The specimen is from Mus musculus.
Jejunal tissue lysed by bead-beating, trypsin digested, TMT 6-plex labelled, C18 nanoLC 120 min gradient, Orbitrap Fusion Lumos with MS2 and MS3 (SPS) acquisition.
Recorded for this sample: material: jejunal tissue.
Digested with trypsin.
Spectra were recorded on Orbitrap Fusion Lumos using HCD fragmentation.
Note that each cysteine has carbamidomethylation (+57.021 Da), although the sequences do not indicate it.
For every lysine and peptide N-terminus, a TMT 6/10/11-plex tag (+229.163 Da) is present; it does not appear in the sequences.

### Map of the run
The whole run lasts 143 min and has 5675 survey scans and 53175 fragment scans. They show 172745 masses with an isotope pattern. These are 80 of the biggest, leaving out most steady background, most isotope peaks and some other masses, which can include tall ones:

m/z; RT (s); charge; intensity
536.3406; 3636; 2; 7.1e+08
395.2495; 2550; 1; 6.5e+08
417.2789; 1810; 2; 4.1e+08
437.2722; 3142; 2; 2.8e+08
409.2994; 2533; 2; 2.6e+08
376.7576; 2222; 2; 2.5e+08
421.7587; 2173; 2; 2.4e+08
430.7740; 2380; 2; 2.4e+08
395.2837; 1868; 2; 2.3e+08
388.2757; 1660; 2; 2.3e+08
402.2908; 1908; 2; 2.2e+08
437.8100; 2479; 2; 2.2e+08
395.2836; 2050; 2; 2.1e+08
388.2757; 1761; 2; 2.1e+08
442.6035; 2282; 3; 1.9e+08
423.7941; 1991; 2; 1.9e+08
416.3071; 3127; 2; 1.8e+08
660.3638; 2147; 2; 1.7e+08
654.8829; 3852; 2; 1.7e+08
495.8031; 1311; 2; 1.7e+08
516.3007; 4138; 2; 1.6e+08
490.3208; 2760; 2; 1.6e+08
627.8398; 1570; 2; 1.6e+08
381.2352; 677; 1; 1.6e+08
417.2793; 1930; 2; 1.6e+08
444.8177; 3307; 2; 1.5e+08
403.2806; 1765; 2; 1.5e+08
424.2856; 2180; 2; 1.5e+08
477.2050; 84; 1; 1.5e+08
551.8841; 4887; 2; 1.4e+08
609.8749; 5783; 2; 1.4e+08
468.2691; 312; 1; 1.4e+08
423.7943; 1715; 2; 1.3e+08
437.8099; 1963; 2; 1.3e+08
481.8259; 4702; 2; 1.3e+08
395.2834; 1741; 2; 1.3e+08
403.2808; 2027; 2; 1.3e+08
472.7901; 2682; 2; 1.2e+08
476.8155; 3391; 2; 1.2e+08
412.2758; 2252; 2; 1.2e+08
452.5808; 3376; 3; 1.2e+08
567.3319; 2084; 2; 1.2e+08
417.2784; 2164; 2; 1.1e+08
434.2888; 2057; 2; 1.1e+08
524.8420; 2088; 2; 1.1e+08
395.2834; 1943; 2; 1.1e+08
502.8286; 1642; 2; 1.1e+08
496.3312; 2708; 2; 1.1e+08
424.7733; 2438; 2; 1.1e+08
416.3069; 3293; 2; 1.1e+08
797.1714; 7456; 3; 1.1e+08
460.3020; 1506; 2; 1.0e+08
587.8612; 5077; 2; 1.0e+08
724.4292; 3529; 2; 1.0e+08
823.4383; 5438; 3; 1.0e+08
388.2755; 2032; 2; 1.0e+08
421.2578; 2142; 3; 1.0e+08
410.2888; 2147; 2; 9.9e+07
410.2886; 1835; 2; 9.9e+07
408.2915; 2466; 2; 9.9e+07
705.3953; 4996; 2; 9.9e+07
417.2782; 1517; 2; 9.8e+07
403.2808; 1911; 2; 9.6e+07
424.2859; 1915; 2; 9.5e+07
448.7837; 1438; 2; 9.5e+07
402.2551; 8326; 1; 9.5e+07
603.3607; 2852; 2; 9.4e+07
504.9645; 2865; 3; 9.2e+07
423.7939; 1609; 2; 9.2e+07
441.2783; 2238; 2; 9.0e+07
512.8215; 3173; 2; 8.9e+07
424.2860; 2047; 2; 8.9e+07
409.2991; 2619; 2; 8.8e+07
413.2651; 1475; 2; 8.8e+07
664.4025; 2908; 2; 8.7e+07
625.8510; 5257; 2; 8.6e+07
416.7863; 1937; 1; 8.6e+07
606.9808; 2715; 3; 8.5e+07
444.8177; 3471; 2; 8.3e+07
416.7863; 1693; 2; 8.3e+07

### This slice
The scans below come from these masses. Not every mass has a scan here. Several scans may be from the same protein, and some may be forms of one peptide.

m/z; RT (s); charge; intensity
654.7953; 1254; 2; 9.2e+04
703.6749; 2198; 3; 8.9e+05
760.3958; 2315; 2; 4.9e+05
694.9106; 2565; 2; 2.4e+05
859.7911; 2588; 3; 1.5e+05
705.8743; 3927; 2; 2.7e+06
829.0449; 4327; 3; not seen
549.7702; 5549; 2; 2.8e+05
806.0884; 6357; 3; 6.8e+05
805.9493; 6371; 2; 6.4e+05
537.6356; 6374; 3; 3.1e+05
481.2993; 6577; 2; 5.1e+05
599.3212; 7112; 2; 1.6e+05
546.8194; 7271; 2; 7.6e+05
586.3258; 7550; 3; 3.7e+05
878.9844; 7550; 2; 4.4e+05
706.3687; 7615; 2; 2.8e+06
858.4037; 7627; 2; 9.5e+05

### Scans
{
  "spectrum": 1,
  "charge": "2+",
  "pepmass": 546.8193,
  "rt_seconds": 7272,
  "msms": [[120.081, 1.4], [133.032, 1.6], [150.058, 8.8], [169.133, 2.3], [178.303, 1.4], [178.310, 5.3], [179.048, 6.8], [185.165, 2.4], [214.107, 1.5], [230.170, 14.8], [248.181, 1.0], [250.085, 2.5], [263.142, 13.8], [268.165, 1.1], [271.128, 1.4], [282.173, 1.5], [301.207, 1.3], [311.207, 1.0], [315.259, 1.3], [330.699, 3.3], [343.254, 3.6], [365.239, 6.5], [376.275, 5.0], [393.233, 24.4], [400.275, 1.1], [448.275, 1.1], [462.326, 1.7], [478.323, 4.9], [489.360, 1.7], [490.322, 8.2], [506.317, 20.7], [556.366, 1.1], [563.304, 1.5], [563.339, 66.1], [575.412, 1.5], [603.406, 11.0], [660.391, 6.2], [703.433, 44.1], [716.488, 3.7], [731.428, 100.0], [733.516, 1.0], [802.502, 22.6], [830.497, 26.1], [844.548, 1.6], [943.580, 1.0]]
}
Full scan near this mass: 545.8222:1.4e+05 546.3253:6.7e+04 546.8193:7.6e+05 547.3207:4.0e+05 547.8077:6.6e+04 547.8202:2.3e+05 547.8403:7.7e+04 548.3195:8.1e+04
Best hit: YLGPAVLM - 0.99
Protein: Succinate dehydrogenase [ubiquinone] iron-sulfur subunit, mitochondrial (Sdhb, Q9CQA3)
Peaks accounted for: 150.058 = y1, 230.170 = tag ion, 263.142 = y2, 268.165 = internal LGP, 365.239 = a1, 393.233 = b1, 478.323 = a2, 506.317 = b2, 563.339 = b3, 660.391 = b4, 703.433 = a5, 731.428 = b5, 802.502 = a6, 830.497 = b6, 943.580 = b7

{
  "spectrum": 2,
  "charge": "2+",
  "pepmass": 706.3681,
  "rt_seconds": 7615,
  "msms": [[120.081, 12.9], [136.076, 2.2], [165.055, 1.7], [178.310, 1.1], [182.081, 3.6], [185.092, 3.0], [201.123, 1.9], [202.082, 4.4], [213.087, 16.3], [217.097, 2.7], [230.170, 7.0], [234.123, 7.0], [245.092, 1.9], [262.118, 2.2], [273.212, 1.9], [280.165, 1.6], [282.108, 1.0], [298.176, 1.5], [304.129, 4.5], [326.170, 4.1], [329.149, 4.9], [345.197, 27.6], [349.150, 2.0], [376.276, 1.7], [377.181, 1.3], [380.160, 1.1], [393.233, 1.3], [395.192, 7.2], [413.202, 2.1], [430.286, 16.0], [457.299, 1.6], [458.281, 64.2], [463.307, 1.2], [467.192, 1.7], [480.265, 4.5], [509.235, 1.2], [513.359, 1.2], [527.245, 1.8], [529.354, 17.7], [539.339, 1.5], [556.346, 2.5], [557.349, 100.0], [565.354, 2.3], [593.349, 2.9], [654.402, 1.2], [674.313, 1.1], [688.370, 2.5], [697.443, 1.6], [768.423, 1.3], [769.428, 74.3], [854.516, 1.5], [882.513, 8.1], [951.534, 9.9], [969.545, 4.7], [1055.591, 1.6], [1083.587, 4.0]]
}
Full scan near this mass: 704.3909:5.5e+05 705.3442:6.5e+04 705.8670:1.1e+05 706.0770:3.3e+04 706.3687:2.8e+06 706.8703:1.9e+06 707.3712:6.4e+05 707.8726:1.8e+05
Best hit: DLVPDLSNFY - 0.99
Protein: Succinate dehydrogenase [ubiquinone] iron-sulfur subunit, mitochondrial (Sdhb, Q9CQA3)
Peaks accounted for: 120.081 = imm(F), 136.076 = imm(Y), 182.081 = y1, 185.092 = internal PD-CO, 201.123 = internal LS, 202.082 = internal SN, 213.087 = internal PD, 230.170 = tag ion, 234.123 = internal NF-CO, 262.118 = internal NF, 326.170 = internal PDL, 329.149 = y2, 345.197 = b1, 349.150 = internal SNF, 413.202 = internal PDLS, 430.286 = a2, 458.281 = b2, 527.245 = internal PDLSN, 529.354 = a3, 539.339 = b3-H2O, 557.349 = b3, 654.402 = b4, 674.313 = internal PDLSNF, 769.428 = b5, 854.516 = a6, 882.513 = b6, 951.534 = b7-H2O, 969.545 = b7, 1055.591 = a8, 1083.587 = b8

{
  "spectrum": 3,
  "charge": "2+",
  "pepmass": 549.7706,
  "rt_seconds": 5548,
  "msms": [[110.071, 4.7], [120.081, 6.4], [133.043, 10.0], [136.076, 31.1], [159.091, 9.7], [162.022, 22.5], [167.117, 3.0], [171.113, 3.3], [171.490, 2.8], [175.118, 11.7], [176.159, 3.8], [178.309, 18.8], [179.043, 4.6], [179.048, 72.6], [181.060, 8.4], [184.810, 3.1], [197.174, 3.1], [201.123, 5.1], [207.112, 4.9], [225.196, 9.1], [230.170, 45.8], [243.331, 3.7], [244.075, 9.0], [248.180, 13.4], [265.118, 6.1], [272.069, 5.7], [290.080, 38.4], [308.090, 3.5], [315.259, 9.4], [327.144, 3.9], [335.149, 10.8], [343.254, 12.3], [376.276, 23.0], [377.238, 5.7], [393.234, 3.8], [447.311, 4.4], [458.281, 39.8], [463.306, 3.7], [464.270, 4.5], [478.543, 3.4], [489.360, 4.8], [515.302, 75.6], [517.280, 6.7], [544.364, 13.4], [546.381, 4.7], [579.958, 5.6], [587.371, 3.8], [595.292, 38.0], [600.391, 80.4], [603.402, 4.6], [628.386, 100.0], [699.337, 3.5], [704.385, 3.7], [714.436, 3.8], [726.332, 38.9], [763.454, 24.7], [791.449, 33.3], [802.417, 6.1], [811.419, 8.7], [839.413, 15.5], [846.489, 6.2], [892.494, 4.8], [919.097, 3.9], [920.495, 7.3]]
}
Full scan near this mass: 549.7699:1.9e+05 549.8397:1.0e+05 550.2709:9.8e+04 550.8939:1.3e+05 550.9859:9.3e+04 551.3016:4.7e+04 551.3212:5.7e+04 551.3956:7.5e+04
Best hit: LDGLYEC - 0.98
Protein: Succinate dehydrogenase [ubiquinone] iron-sulfur subunit, mitochondrial (Sdhb, Q9CQA3)
Peaks accounted for: 133.043 = imm(C(cam)), 136.076 = imm(Y), 171.113 = internal GL, 179.048 = y1, 230.170 = tag ion, 290.080 = y2-H2O, 308.090 = y2, 315.259 = a1, 343.254 = b1, 458.281 = b2, 515.302 = b3, 600.391 = a4, 628.386 = b4, 763.454 = a5, 791.449 = b5, 892.494 = a6, 920.495 = b6

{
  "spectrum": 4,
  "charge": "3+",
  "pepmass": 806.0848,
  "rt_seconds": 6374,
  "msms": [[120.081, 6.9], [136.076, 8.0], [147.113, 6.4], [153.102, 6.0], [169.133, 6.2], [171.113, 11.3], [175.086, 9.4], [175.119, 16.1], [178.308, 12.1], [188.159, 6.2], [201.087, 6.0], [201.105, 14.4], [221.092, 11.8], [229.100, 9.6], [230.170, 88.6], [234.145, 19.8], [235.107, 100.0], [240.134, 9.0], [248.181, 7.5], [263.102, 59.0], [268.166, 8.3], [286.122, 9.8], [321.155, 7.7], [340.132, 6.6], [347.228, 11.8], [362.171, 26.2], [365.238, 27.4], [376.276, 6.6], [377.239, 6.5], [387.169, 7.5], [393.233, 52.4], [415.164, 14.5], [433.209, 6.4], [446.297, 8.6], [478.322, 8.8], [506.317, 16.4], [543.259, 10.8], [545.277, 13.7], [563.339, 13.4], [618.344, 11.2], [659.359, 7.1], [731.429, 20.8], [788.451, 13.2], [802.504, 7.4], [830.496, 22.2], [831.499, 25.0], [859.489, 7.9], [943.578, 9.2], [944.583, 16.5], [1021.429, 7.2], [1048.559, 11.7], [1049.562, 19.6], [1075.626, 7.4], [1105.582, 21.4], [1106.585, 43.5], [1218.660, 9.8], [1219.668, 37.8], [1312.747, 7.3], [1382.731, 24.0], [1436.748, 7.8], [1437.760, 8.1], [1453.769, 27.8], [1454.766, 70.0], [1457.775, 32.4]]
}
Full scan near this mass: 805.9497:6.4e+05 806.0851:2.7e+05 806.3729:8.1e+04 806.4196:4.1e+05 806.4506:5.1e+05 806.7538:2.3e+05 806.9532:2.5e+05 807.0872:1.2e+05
Best hit: YLGPAVLMQ(+0.98)AYRWM(+15.99)IDSR - 0.35 / YLGPAVLM(+15.99)Q(+0.98)AYRWMIDSR - 0.20 / YLGPAVLMQAYRWM(+15.99)IDSR at M+1 - 0.15
Protein: Succinate dehydrogenase [ubiquinone] iron-sulfur subunit, mitochondrial (Sdhb, Q9CQA3), if the peptide is right
Peaks accounted for, assuming the first: 136.076 = imm(Y), 175.119 = y1, 230.170 = tag ion, 365.238 = a1, 393.233 = b1, 478.322 = a2, 506.317 = b2, 563.339 = b3, 731.429 = b5, 802.504 = a6, 830.496 = b6, 943.578 = b7, 1437.760 = b11

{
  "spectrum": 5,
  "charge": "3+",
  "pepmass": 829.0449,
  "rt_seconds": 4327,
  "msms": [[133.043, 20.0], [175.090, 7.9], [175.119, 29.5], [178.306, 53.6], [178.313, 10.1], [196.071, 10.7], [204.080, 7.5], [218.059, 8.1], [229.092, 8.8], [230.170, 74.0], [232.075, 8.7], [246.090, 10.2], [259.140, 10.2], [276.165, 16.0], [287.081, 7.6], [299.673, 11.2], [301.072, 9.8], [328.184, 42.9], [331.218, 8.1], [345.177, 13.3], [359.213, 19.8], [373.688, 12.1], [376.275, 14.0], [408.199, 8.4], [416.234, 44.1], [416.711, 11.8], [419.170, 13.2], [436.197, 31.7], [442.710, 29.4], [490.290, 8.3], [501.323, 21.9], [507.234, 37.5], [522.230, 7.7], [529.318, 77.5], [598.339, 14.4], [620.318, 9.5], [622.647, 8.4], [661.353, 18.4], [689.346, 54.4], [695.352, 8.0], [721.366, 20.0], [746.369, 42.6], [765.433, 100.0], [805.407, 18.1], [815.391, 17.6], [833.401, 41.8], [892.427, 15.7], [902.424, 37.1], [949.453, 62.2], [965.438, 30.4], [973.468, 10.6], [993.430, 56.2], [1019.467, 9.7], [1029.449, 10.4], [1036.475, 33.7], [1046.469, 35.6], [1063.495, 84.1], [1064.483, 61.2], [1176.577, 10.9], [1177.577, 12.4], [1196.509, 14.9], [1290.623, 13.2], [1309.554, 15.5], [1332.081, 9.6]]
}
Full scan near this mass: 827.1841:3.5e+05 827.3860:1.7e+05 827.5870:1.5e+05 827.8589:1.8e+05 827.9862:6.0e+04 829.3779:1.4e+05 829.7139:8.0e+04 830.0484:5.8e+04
Best hit: EGICGSCAMNINGGNTLACTR - 0.99
Protein: Succinate dehydrogenase [ubiquinone] iron-sulfur subunit, mitochondrial (Sdhb, Q9CQA3)
Peaks accounted for: 133.043 = imm(C(cam)), 175.119 = y1, 204.080 = internal CA-CO, 218.059 = internal CG, 229.092 = internal NGG, 230.170 = tag ion, 232.075 = internal CA, 246.090 = internal MN, 259.140 = y2-NH3, 276.165 = y2, 331.218 = a1, 359.213 = b1, 416.234 = b2, 419.170 = y3-NH3, 436.197 = y3, 501.323 = a3, 507.234 = y4, 529.318 = b3, 620.318 = y5, 661.353 = a4, 689.346 = b4, 721.366 = y6, 746.369 = b5, 805.407 = a6, 815.391 = b6-H2O, 833.401 = b6, 892.427 = y8, 949.453 = y9, 965.438 = a7, 993.430 = b7, 1063.495 = y10, 1176.577 = y11, 1177.577 = y11 isotope, 1290.623 = y12, 1309.554 = b10

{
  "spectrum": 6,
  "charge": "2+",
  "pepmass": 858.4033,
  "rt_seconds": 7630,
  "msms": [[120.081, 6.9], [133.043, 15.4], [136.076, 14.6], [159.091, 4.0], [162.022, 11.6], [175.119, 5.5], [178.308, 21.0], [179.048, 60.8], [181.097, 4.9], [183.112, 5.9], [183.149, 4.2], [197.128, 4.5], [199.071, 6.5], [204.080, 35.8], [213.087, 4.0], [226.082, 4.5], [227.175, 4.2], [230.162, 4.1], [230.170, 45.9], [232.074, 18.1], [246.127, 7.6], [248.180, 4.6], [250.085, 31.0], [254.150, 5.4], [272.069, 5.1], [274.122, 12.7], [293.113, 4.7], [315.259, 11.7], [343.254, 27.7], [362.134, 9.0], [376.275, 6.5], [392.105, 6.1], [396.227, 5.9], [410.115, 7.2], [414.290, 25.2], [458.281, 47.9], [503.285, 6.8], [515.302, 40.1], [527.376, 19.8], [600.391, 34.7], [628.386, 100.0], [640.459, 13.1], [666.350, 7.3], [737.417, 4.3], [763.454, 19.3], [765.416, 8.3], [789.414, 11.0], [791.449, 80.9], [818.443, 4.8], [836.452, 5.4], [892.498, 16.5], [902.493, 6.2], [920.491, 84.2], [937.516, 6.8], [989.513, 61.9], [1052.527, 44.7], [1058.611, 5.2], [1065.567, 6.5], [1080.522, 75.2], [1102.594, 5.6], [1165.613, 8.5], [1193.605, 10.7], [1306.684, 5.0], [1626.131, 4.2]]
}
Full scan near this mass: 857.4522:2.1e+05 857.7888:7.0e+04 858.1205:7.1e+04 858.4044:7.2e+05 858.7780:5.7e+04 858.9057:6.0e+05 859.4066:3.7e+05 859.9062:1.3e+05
Against scan 3, the neutral mass is about 617.27 Da heavier. Recurring here: that scan's b1, b2, b3, b4, b5, b6 and y1.
Best hit: LDGLYECILCAC - 0.99
Protein: Succinate dehydrogenase [ubiquinone] iron-sulfur subunit, mitochondrial (Sdhb, Q9CQA3)
Peaks accounted for: 133.043 = imm(C(cam)), 136.076 = imm(Y), 179.048 = y1, 227.175 = internal IL, 230.170 = tag ion, 232.074 = y2-H2O, 246.127 = internal CI-CO, 250.085 = y2, 274.122 = internal CI, 293.113 = internal YE, 315.259 = a1, 343.254 = b1, 392.105 = y3-H2O, 410.115 = y3, 458.281 = b2, 515.302 = b3, 600.391 = a4, 628.386 = b4, 763.454 = a5, 791.449 = b5, 892.498 = a6, 920.491 = b6, 1052.527 = a7, 1080.522 = b7, 1165.613 = a8, 1193.605 = b8, 1306.684 = b9

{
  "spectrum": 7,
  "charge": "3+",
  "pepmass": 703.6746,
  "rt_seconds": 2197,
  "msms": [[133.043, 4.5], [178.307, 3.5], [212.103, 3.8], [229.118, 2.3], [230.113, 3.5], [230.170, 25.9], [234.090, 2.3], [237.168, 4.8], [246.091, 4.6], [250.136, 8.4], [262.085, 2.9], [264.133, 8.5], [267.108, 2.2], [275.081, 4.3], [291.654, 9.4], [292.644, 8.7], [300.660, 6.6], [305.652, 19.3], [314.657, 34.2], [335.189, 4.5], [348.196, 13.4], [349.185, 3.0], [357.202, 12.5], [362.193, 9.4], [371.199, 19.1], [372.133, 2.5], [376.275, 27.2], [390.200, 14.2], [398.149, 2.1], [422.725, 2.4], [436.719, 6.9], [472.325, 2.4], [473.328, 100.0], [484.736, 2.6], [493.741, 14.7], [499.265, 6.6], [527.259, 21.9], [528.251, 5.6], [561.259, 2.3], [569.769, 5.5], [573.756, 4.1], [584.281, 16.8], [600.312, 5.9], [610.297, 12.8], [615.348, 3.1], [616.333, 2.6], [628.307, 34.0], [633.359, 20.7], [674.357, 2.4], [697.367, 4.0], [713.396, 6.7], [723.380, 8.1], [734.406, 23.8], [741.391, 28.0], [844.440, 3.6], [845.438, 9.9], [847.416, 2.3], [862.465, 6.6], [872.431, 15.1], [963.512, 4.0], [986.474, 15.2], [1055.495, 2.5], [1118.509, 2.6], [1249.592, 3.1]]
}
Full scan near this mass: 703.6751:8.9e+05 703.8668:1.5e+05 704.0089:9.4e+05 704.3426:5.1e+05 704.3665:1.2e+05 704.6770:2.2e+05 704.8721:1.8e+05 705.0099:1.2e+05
Best hit: CHTIMNCTQTCPK - 0.99
Protein: Succinate dehydrogenase [ubiquinone] iron-sulfur subunit, mitochondrial (Sdhb, Q9CQA3)
Peaks accounted for: 133.043 = imm(C(cam)), 212.103 = internal TQ-H2O, 230.113 = internal TQ, 230.170 = tag ion, 234.090 = internal CT-CO, 237.168 = y2²⁺, 246.091 = internal MN, 262.085 = internal CT, 264.133 = b2²⁺, 275.081 = internal NC, 305.652 = b3-H2O²⁺, 314.657 = b3²⁺, 362.193 = b4-H2O²⁺, 371.199 = b4²⁺, 376.275 = y1, 390.200 = b1, 436.719 = b5²⁺, 473.328 = y2, 484.736 = b6-H2O²⁺, 493.741 = b6²⁺, 499.265 = a2, 527.259 = b2, 573.756 = b7²⁺, 600.312 = a3, 610.297 = b3-H2O, 615.348 = y3-H2O, 616.333 = y3-NH3, 628.307 = b3, 633.359 = y3, 713.396 = a4, 723.380 = b4-H2O, 734.406 = y4, 741.391 = b4, 844.440 = a5, 845.438 = y5-NH3, 862.465 = y5, 872.431 = b5, 963.512 = y6, 986.474 = b6

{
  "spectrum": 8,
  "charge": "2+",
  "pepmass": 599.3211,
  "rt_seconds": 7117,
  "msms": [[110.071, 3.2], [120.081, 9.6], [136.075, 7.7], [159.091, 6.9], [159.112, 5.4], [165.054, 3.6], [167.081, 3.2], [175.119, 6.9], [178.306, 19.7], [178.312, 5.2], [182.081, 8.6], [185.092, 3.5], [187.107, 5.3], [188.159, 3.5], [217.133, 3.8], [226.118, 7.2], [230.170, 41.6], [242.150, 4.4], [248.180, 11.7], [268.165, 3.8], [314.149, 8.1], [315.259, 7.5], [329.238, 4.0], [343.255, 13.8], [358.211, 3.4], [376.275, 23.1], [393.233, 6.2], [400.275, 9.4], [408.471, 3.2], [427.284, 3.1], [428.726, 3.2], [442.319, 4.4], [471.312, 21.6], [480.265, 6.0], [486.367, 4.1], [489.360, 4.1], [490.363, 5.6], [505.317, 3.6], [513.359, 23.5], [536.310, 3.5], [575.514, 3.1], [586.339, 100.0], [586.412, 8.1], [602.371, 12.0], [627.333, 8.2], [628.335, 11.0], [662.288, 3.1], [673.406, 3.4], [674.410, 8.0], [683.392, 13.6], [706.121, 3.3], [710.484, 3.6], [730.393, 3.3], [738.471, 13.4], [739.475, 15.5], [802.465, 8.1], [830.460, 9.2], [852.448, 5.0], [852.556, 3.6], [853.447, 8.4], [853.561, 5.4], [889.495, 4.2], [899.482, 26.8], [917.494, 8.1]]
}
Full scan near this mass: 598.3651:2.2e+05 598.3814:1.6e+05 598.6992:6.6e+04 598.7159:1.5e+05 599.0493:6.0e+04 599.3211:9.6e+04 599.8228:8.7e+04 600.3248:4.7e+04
Best hit: LQDPFSVY - 0.99
Protein: Succinate dehydrogenase [ubiquinone] iron-sulfur subunit, mitochondrial (Sdhb, Q9CQA3)
Peaks accounted for: 120.081 = imm(F), 136.075 = imm(Y), 182.081 = y1, 230.170 = tag ion, 315.259 = a1, 343.255 = b1, 471.312 = b2, 586.339 = b3, 683.392 = b4, 802.465 = a5, 830.460 = b5, 889.495 = a6, 899.482 = b6-H2O, 917.494 = b6

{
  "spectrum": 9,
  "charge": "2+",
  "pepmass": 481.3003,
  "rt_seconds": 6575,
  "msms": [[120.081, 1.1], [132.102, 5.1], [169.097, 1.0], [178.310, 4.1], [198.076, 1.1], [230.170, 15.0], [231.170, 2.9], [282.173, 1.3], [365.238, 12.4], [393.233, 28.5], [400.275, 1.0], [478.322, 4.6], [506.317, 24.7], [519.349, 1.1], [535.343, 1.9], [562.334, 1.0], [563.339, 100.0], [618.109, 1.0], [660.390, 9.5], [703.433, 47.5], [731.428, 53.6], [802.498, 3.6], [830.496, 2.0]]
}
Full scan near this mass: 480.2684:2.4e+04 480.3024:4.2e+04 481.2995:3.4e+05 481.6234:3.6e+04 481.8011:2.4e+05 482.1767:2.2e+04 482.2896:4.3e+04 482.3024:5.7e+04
Compared with scan 1, this peptide measures about 131.04 Da lighter. The peaks in common include scan 1's b1, b2, b3, b4, b5 and b6. Moved by the same mass: scan 1's y2 to 132.102 (y1 here).
Best hit: YLGPAVL - 0.99
Protein: Succinate dehydrogenase [ubiquinone] iron-sulfur subunit, mitochondrial (Sdhb, Q9CQA3)
Peaks accounted for: 132.102 = y1, 169.097 = internal PA, 230.170 = tag ion, 231.170 = y2, 365.238 = a1, 393.233 = b1, 478.322 = a2, 506.317 = b2, 535.343 = a3, 563.339 = b3, 660.390 = b4, 703.433 = a5, 731.428 = b5, 802.498 = a6, 830.496 = b6

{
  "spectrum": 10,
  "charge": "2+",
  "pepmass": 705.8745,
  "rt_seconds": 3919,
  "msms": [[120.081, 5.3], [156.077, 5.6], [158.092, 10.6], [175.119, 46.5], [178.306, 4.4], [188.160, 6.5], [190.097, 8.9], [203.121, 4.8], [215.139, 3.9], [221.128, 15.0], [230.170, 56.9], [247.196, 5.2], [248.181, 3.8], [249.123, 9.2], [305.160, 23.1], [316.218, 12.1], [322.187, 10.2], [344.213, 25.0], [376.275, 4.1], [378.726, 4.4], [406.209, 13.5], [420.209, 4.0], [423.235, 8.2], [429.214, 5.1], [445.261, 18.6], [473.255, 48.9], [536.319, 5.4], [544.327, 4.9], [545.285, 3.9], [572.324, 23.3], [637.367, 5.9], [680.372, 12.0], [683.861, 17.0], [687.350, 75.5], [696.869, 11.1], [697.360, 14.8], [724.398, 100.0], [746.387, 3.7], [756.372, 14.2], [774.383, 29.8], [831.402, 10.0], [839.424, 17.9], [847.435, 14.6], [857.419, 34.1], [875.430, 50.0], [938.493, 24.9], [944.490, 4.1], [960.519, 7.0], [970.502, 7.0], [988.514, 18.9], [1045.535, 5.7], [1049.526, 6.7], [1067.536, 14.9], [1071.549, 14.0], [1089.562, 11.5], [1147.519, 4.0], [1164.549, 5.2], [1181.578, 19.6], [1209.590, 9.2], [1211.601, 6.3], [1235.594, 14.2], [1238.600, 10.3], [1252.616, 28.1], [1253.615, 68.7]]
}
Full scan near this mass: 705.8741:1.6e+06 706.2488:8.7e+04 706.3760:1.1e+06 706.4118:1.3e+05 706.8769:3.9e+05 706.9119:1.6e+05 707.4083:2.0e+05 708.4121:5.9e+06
Best hit: NEVDSTLTFR - 0.99
Protein: Succinate dehydrogenase [ubiquinone] iron-sulfur subunit, mitochondrial (Sdhb, Q9CQA3)
Peaks accounted for: 120.081 = imm(F), 158.092 = y1-NH3, 175.119 = y1, 215.139 = internal TL, 221.128 = internal TF-CO, 230.170 = tag ion, 249.123 = internal TF, 305.160 = y2-NH3, 316.218 = a1, 322.187 = y2, 344.213 = b1, 406.209 = y3-NH3, 423.235 = y3, 445.261 = a2, 473.255 = b2, 536.319 = y4, 544.327 = a3, 572.324 = b3, 637.367 = y5, 687.350 = b4, 696.869 = p-H2O²⁺, 697.360 = p-NH3²⁺, 724.398 = y6, 746.387 = a5, 756.372 = b5-H2O, 774.383 = b5, 839.424 = y7, 847.435 = a6, 857.419 = b6-H2O, 875.430 = b6, 938.493 = y8, 960.519 = a7, 970.502 = b7-H2O, 988.514 = b7, 1049.526 = y9-H2O, 1067.536 = y9, 1071.549 = b8-H2O, 1089.562 = b8

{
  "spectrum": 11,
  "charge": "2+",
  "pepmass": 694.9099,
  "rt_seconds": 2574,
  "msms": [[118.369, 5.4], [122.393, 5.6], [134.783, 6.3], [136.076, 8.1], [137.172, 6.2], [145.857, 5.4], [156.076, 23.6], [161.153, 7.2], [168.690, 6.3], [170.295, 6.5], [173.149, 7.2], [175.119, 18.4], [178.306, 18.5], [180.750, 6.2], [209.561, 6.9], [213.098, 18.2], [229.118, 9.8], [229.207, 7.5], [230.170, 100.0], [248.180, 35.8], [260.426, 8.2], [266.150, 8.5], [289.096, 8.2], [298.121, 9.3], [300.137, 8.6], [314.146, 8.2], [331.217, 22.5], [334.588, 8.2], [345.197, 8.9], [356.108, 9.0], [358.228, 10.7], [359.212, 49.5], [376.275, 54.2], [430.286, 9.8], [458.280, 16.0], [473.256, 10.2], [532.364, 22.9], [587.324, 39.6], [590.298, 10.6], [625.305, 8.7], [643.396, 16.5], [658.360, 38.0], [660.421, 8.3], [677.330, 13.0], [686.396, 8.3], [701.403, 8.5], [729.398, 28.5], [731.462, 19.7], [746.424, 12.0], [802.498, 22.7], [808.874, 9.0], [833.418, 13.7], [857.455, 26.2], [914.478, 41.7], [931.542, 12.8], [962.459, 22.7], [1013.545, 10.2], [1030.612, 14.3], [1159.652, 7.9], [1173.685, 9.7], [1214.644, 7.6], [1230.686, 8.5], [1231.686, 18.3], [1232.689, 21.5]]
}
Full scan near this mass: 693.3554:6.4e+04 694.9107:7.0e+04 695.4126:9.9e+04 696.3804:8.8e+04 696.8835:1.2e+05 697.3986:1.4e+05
Best hit: EVEAAQGVK - 0.99
Protein: Eukaryotic translation initiation factor 5B (Eif5b, Q05D44)
Peaks accounted for: 229.118 = internal VE, 230.170 = tag ion, 331.217 = a1, 359.212 = b1, 376.275 = y1, 430.286 = a2, 458.280 = b2, 532.364 = y3, 587.324 = b3, 643.396 = y4-NH3, 658.360 = b4, 660.421 = y4, 686.396 = p-NH3²⁺, 701.403 = a5, 729.398 = b5, 731.462 = y5, 802.498 = y6, 857.455 = b6, 914.478 = b7, 931.542 = y7, 1013.545 = b8, 1030.612 = y8

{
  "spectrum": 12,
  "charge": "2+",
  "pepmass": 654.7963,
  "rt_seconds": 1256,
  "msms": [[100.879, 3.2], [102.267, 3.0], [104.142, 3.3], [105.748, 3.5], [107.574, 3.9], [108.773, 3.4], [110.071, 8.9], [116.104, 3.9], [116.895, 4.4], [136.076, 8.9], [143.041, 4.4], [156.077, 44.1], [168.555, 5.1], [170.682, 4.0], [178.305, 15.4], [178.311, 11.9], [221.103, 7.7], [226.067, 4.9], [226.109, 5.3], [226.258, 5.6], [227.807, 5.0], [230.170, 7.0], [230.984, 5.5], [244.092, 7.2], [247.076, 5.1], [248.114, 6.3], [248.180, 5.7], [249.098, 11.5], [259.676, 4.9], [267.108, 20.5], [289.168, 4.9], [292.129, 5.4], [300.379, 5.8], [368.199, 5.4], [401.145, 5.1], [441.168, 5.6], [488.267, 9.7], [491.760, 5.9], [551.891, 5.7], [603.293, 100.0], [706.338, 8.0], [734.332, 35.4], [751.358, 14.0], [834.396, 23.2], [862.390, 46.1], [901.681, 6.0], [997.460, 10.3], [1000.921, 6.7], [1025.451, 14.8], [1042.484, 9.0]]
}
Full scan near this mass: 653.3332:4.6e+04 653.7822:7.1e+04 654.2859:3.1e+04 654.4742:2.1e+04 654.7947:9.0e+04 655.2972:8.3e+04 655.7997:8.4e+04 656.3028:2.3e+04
Best hit: GSNDMQYQH - 0.98
Protein: T-complex protein 1 subunit epsilon (Cct5, P80316)
Peaks accounted for: 110.071 = imm(H), 136.076 = imm(Y), 156.077 = y1, 230.170 = tag ion, 247.076 = internal DM, 267.108 = y2-NH3, 292.129 = internal QY, 488.267 = b3, 603.293 = b4, 706.338 = a5, 734.332 = b5, 834.396 = a6, 862.390 = b6, 997.460 = a7, 1025.451 = b7

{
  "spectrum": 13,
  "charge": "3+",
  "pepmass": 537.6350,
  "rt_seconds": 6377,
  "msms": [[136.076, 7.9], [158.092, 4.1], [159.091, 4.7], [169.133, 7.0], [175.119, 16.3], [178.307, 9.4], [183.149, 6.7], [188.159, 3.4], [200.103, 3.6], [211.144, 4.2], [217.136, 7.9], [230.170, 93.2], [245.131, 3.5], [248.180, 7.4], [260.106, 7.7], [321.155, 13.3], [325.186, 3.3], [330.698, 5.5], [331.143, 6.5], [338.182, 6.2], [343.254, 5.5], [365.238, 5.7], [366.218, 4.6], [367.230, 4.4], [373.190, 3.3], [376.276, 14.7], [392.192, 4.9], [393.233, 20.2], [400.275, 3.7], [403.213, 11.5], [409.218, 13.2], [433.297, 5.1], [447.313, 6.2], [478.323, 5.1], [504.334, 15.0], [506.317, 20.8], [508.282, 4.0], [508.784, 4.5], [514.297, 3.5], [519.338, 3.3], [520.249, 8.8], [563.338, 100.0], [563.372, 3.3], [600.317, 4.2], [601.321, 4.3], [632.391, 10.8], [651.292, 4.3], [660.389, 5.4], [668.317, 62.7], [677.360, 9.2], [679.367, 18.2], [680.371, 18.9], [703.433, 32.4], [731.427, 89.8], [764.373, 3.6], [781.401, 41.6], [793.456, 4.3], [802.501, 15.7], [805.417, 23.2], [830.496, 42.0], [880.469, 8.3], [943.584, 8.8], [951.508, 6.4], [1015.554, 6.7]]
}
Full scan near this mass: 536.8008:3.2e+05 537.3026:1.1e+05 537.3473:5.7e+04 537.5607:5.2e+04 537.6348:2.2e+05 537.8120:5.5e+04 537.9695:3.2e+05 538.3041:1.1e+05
Compared with scan 1, the neutral mass is about 518.26 Da heavier. Recurring here: that scan's b1, b2, b3, b4, b5, b6 and b7. Shifted by that mass: that scan's y1 to 668.317 (y5 here), y2 to 781.401 (y6 here).
Best hit: YLGPAVLMQAYR - 0.99
Protein: Succinate dehydrogenase [ubiquinone] iron-sulfur subunit, mitochondrial (Sdhb, Q9CQA3)
Peaks accounted for: 136.076 = imm(Y), 158.092 = y1-NH3, 175.119 = y1, 200.103 = internal QA, 217.136 = internal LM-CO, 230.170 = tag ion, 245.131 = internal LM, 260.106 = internal MQ, 321.155 = y2-NH3, 325.186 = internal GPAV, 331.143 = internal MQA, 338.182 = y2, 365.238 = a1, 373.190 = internal LMQ, 392.192 = y3-NH3, 393.233 = b1, 409.218 = y3, 478.323 = a2, 506.317 = b2, 520.249 = y4-NH3, 563.338 = b3, 601.321 = y11-NH3²⁺, 651.292 = y5-NH3, 660.389 = b4, 668.317 = y5, 703.433 = a5, 731.427 = b5, 764.373 = y6-NH3, 781.401 = y6, 802.501 = a6, 830.496 = b6, 880.469 = y7, 943.584 = b7, 951.508 = y8

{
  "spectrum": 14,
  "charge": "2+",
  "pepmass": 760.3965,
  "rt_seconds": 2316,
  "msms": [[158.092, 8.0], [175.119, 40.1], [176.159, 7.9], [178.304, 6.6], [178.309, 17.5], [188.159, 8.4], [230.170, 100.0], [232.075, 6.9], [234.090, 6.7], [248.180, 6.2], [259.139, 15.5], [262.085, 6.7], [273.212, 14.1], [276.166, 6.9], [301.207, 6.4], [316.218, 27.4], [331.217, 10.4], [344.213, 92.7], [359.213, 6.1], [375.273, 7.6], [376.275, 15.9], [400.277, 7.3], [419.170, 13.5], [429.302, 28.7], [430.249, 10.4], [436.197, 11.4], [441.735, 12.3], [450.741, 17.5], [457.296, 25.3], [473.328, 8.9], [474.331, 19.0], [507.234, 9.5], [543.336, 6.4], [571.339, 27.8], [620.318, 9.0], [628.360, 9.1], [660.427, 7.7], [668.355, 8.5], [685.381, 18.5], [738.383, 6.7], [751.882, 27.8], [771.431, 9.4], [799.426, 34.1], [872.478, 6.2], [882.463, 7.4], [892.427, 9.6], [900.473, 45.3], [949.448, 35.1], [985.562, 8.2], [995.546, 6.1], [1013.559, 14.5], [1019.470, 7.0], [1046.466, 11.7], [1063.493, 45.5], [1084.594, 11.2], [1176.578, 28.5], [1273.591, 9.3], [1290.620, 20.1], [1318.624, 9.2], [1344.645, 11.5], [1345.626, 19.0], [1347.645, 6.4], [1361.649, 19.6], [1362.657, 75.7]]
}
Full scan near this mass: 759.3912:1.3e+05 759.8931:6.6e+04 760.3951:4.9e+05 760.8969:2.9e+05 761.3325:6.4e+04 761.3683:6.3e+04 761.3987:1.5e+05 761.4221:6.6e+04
Relative to scan 5, this peptide measures about 965.33 Da lighter. Recurring here: that scan's y2, y3, y4, y5, y8, y9, y10 and y11. Shifted by that mass: that scan's b10 to 344.213 (b1 here).
Best hit: NINGGNTLACTR - 0.99
Protein: Succinate dehydrogenase [ubiquinone] iron-sulfur subunit, mitochondrial (Sdhb, Q9CQA3)
Peaks accounted for: 158.092 = y1-NH3, 175.119 = y1, 230.170 = tag ion, 232.075 = internal AC, 234.090 = internal CT-CO, 259.139 = y2-NH3, 262.085 = internal CT, 276.166 = y2, 316.218 = a1, 344.213 = b1, 419.170 = y3-NH3, 429.302 = a2, 436.197 = y3, 457.296 = b2, 507.234 = y4, 571.339 = b3, 620.318 = y5, 628.360 = b4, 668.355 = b5-NH3, 685.381 = b5, 751.882 = p-NH3²⁺, 771.431 = a6, 799.426 = b6, 872.478 = a7, 882.463 = b7-H2O, 892.427 = y8, 900.473 = b7, 949.448 = y9, 985.562 = a8, 995.546 = b8-H2O, 1013.559 = b8, 1046.466 = y10-NH3, 1063.493 = y10, 1084.594 = b9, 1176.578 = y11

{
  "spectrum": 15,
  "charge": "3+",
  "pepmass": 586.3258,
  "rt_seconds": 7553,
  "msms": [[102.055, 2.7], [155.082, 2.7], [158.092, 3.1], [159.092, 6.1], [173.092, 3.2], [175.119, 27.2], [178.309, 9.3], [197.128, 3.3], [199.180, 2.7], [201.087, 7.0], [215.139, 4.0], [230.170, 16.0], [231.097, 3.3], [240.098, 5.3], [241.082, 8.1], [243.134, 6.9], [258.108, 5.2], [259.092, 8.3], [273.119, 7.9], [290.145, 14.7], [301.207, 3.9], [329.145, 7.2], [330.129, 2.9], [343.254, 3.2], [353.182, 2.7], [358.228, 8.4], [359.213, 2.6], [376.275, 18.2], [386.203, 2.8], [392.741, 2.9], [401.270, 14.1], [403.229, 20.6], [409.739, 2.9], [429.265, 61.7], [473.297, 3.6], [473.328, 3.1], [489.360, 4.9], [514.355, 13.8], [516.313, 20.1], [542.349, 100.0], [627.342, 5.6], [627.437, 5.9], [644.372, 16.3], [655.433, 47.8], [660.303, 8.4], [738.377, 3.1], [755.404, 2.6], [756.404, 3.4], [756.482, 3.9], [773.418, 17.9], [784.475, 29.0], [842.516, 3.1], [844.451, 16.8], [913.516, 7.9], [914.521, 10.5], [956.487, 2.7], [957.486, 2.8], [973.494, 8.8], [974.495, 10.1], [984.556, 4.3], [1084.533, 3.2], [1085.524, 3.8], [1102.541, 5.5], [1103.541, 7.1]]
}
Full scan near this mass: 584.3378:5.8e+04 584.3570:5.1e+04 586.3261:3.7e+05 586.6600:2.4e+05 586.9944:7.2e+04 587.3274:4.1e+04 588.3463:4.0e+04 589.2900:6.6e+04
Best hit: AGALLEEAEQLLDR - 0.99
Protein: T-complex protein 1 subunit epsilon (Cct5, P80316)
Peaks accounted for: 102.055 = imm(E), 158.092 = y1-NH3, 173.092 = internal EA-CO, 175.119 = y1, 201.087 = internal EA, 215.139 = internal LE-CO, 230.170 = tag ion, 231.097 = internal EE-CO, 240.098 = internal EQ-H2O, 241.082 = internal EE-H2O, 243.134 = internal LE, 258.108 = internal EQ, 259.092 = internal EE, 273.119 = y2-NH3, 290.145 = y2, 301.207 = b1, 329.145 = internal AEQ, 330.129 = internal EEA, 358.228 = b2, 386.203 = y3-NH3, 401.270 = a3, 403.229 = y3, 429.265 = b3, 514.355 = a4, 516.313 = y4, 542.349 = b4, 627.342 = y5-NH3, 627.437 = a5, 644.372 = y5, 655.433 = b5, 755.404 = y6-H2O, 756.482 = a6, 773.418 = y6, 784.475 = b6, 844.451 = y7, 913.516 = b7, 973.494 = y8, 974.495 = y8 isotope, 984.556 = b8, 1084.533 = y9-H2O, 1102.541 = y9, 1103.541 = y9 isotope

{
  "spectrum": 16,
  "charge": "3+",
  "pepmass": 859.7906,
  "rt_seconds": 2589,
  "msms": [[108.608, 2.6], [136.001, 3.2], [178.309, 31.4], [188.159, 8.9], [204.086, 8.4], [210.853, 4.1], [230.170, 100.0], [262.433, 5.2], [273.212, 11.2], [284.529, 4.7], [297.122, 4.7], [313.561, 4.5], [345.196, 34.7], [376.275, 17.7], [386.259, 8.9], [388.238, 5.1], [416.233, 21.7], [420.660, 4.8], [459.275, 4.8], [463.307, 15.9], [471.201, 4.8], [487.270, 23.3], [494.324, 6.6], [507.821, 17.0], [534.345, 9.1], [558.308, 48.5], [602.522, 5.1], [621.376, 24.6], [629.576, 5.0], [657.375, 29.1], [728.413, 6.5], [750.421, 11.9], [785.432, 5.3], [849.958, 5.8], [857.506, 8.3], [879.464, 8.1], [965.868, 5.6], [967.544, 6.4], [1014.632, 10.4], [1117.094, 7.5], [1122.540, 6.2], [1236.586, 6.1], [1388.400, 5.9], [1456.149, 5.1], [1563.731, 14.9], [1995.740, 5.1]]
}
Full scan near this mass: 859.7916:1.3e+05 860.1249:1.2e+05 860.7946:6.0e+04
Best hit: DAAAVKPTENNEEESASK - 0.99
Protein: Eukaryotic translation initiation factor 5B (Eif5b, Q05D44)
Peaks accounted for: 230.170 = tag ion, 345.196 = b1, 376.275 = y1, 388.238 = a2, 416.233 = b2, 459.275 = a3, 463.307 = y2, 487.270 = b3, 507.821 = b6²⁺, 534.345 = y3, 558.308 = b4, 621.376 = y4, 657.375 = b5, 728.413 = b10²⁺, 750.421 = y5, 785.432 = b11²⁺, 849.958 = b12²⁺, 879.464 = y6, 1014.632 = b6, 1117.094 = y17²⁺, 1122.540 = y8, 1236.586 = y9, 1563.731 = y12

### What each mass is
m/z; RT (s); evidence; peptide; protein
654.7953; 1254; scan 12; GSNDMQYQH; Cct5
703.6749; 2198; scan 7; CHTIMNCTQTCPK; Sdhb
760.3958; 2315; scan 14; NINGGNTLACTR; Sdhb
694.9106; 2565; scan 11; EVEAAQGVK; Eif5b
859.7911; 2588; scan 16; DAAAVKPTENNEEESASK; Eif5b
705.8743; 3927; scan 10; NEVDSTLTFR; Sdhb
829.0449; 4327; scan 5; EGICGSCAMNINGGNTLACTR; Sdhb
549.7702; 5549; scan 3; LDGLYEC; Sdhb
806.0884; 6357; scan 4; YLGPAVLMQ(+0.98)AYRWM(+15.99)IDSR (only a guess); Sdhb, if the peptide is right
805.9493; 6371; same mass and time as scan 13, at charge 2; YLGPAVLMQAYR; Sdhb
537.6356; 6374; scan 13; YLGPAVLMQAYR; Sdhb
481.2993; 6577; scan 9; YLGPAVL; Sdhb
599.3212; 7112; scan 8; LQDPFSVY; Sdhb
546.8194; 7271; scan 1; YLGPAVLM; Sdhb
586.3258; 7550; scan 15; AGALLEEAEQLLDR; Cct5
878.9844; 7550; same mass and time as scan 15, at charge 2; AGALLEEAEQLLDR; Cct5
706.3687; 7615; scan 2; DLVPDLSNFY; Sdhb
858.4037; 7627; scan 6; LDGLYECILCAC; Sdhb

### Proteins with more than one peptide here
- Scans 1, 2, 3, 5, 6, 7, 8, 9, 10, 13 and 14: 11 peptides of Succinate dehydrogenase [ubiquinone] iron-sulfur subunit, mitochondrial (Sdhb, Q9CQA3). These scans cover residues 83-92, 97-117, 140-149, 182-193, 208-219, 236-243 and 245-257 of its 282 residues. Scan 4 may belong here too.
- Scans 11 and 16: 2 peptides of Eukaryotic translation initiation factor 5B (Eif5b, Q05D44). These scans cover residues 77-94 and 920-928 of its 1216 residues.
- Scans 12 and 15: 2 peptides of T-complex protein 1 subunit epsilon (Cct5, P80316). These scans cover residues 113-126 and 497-505 of its 541 residues.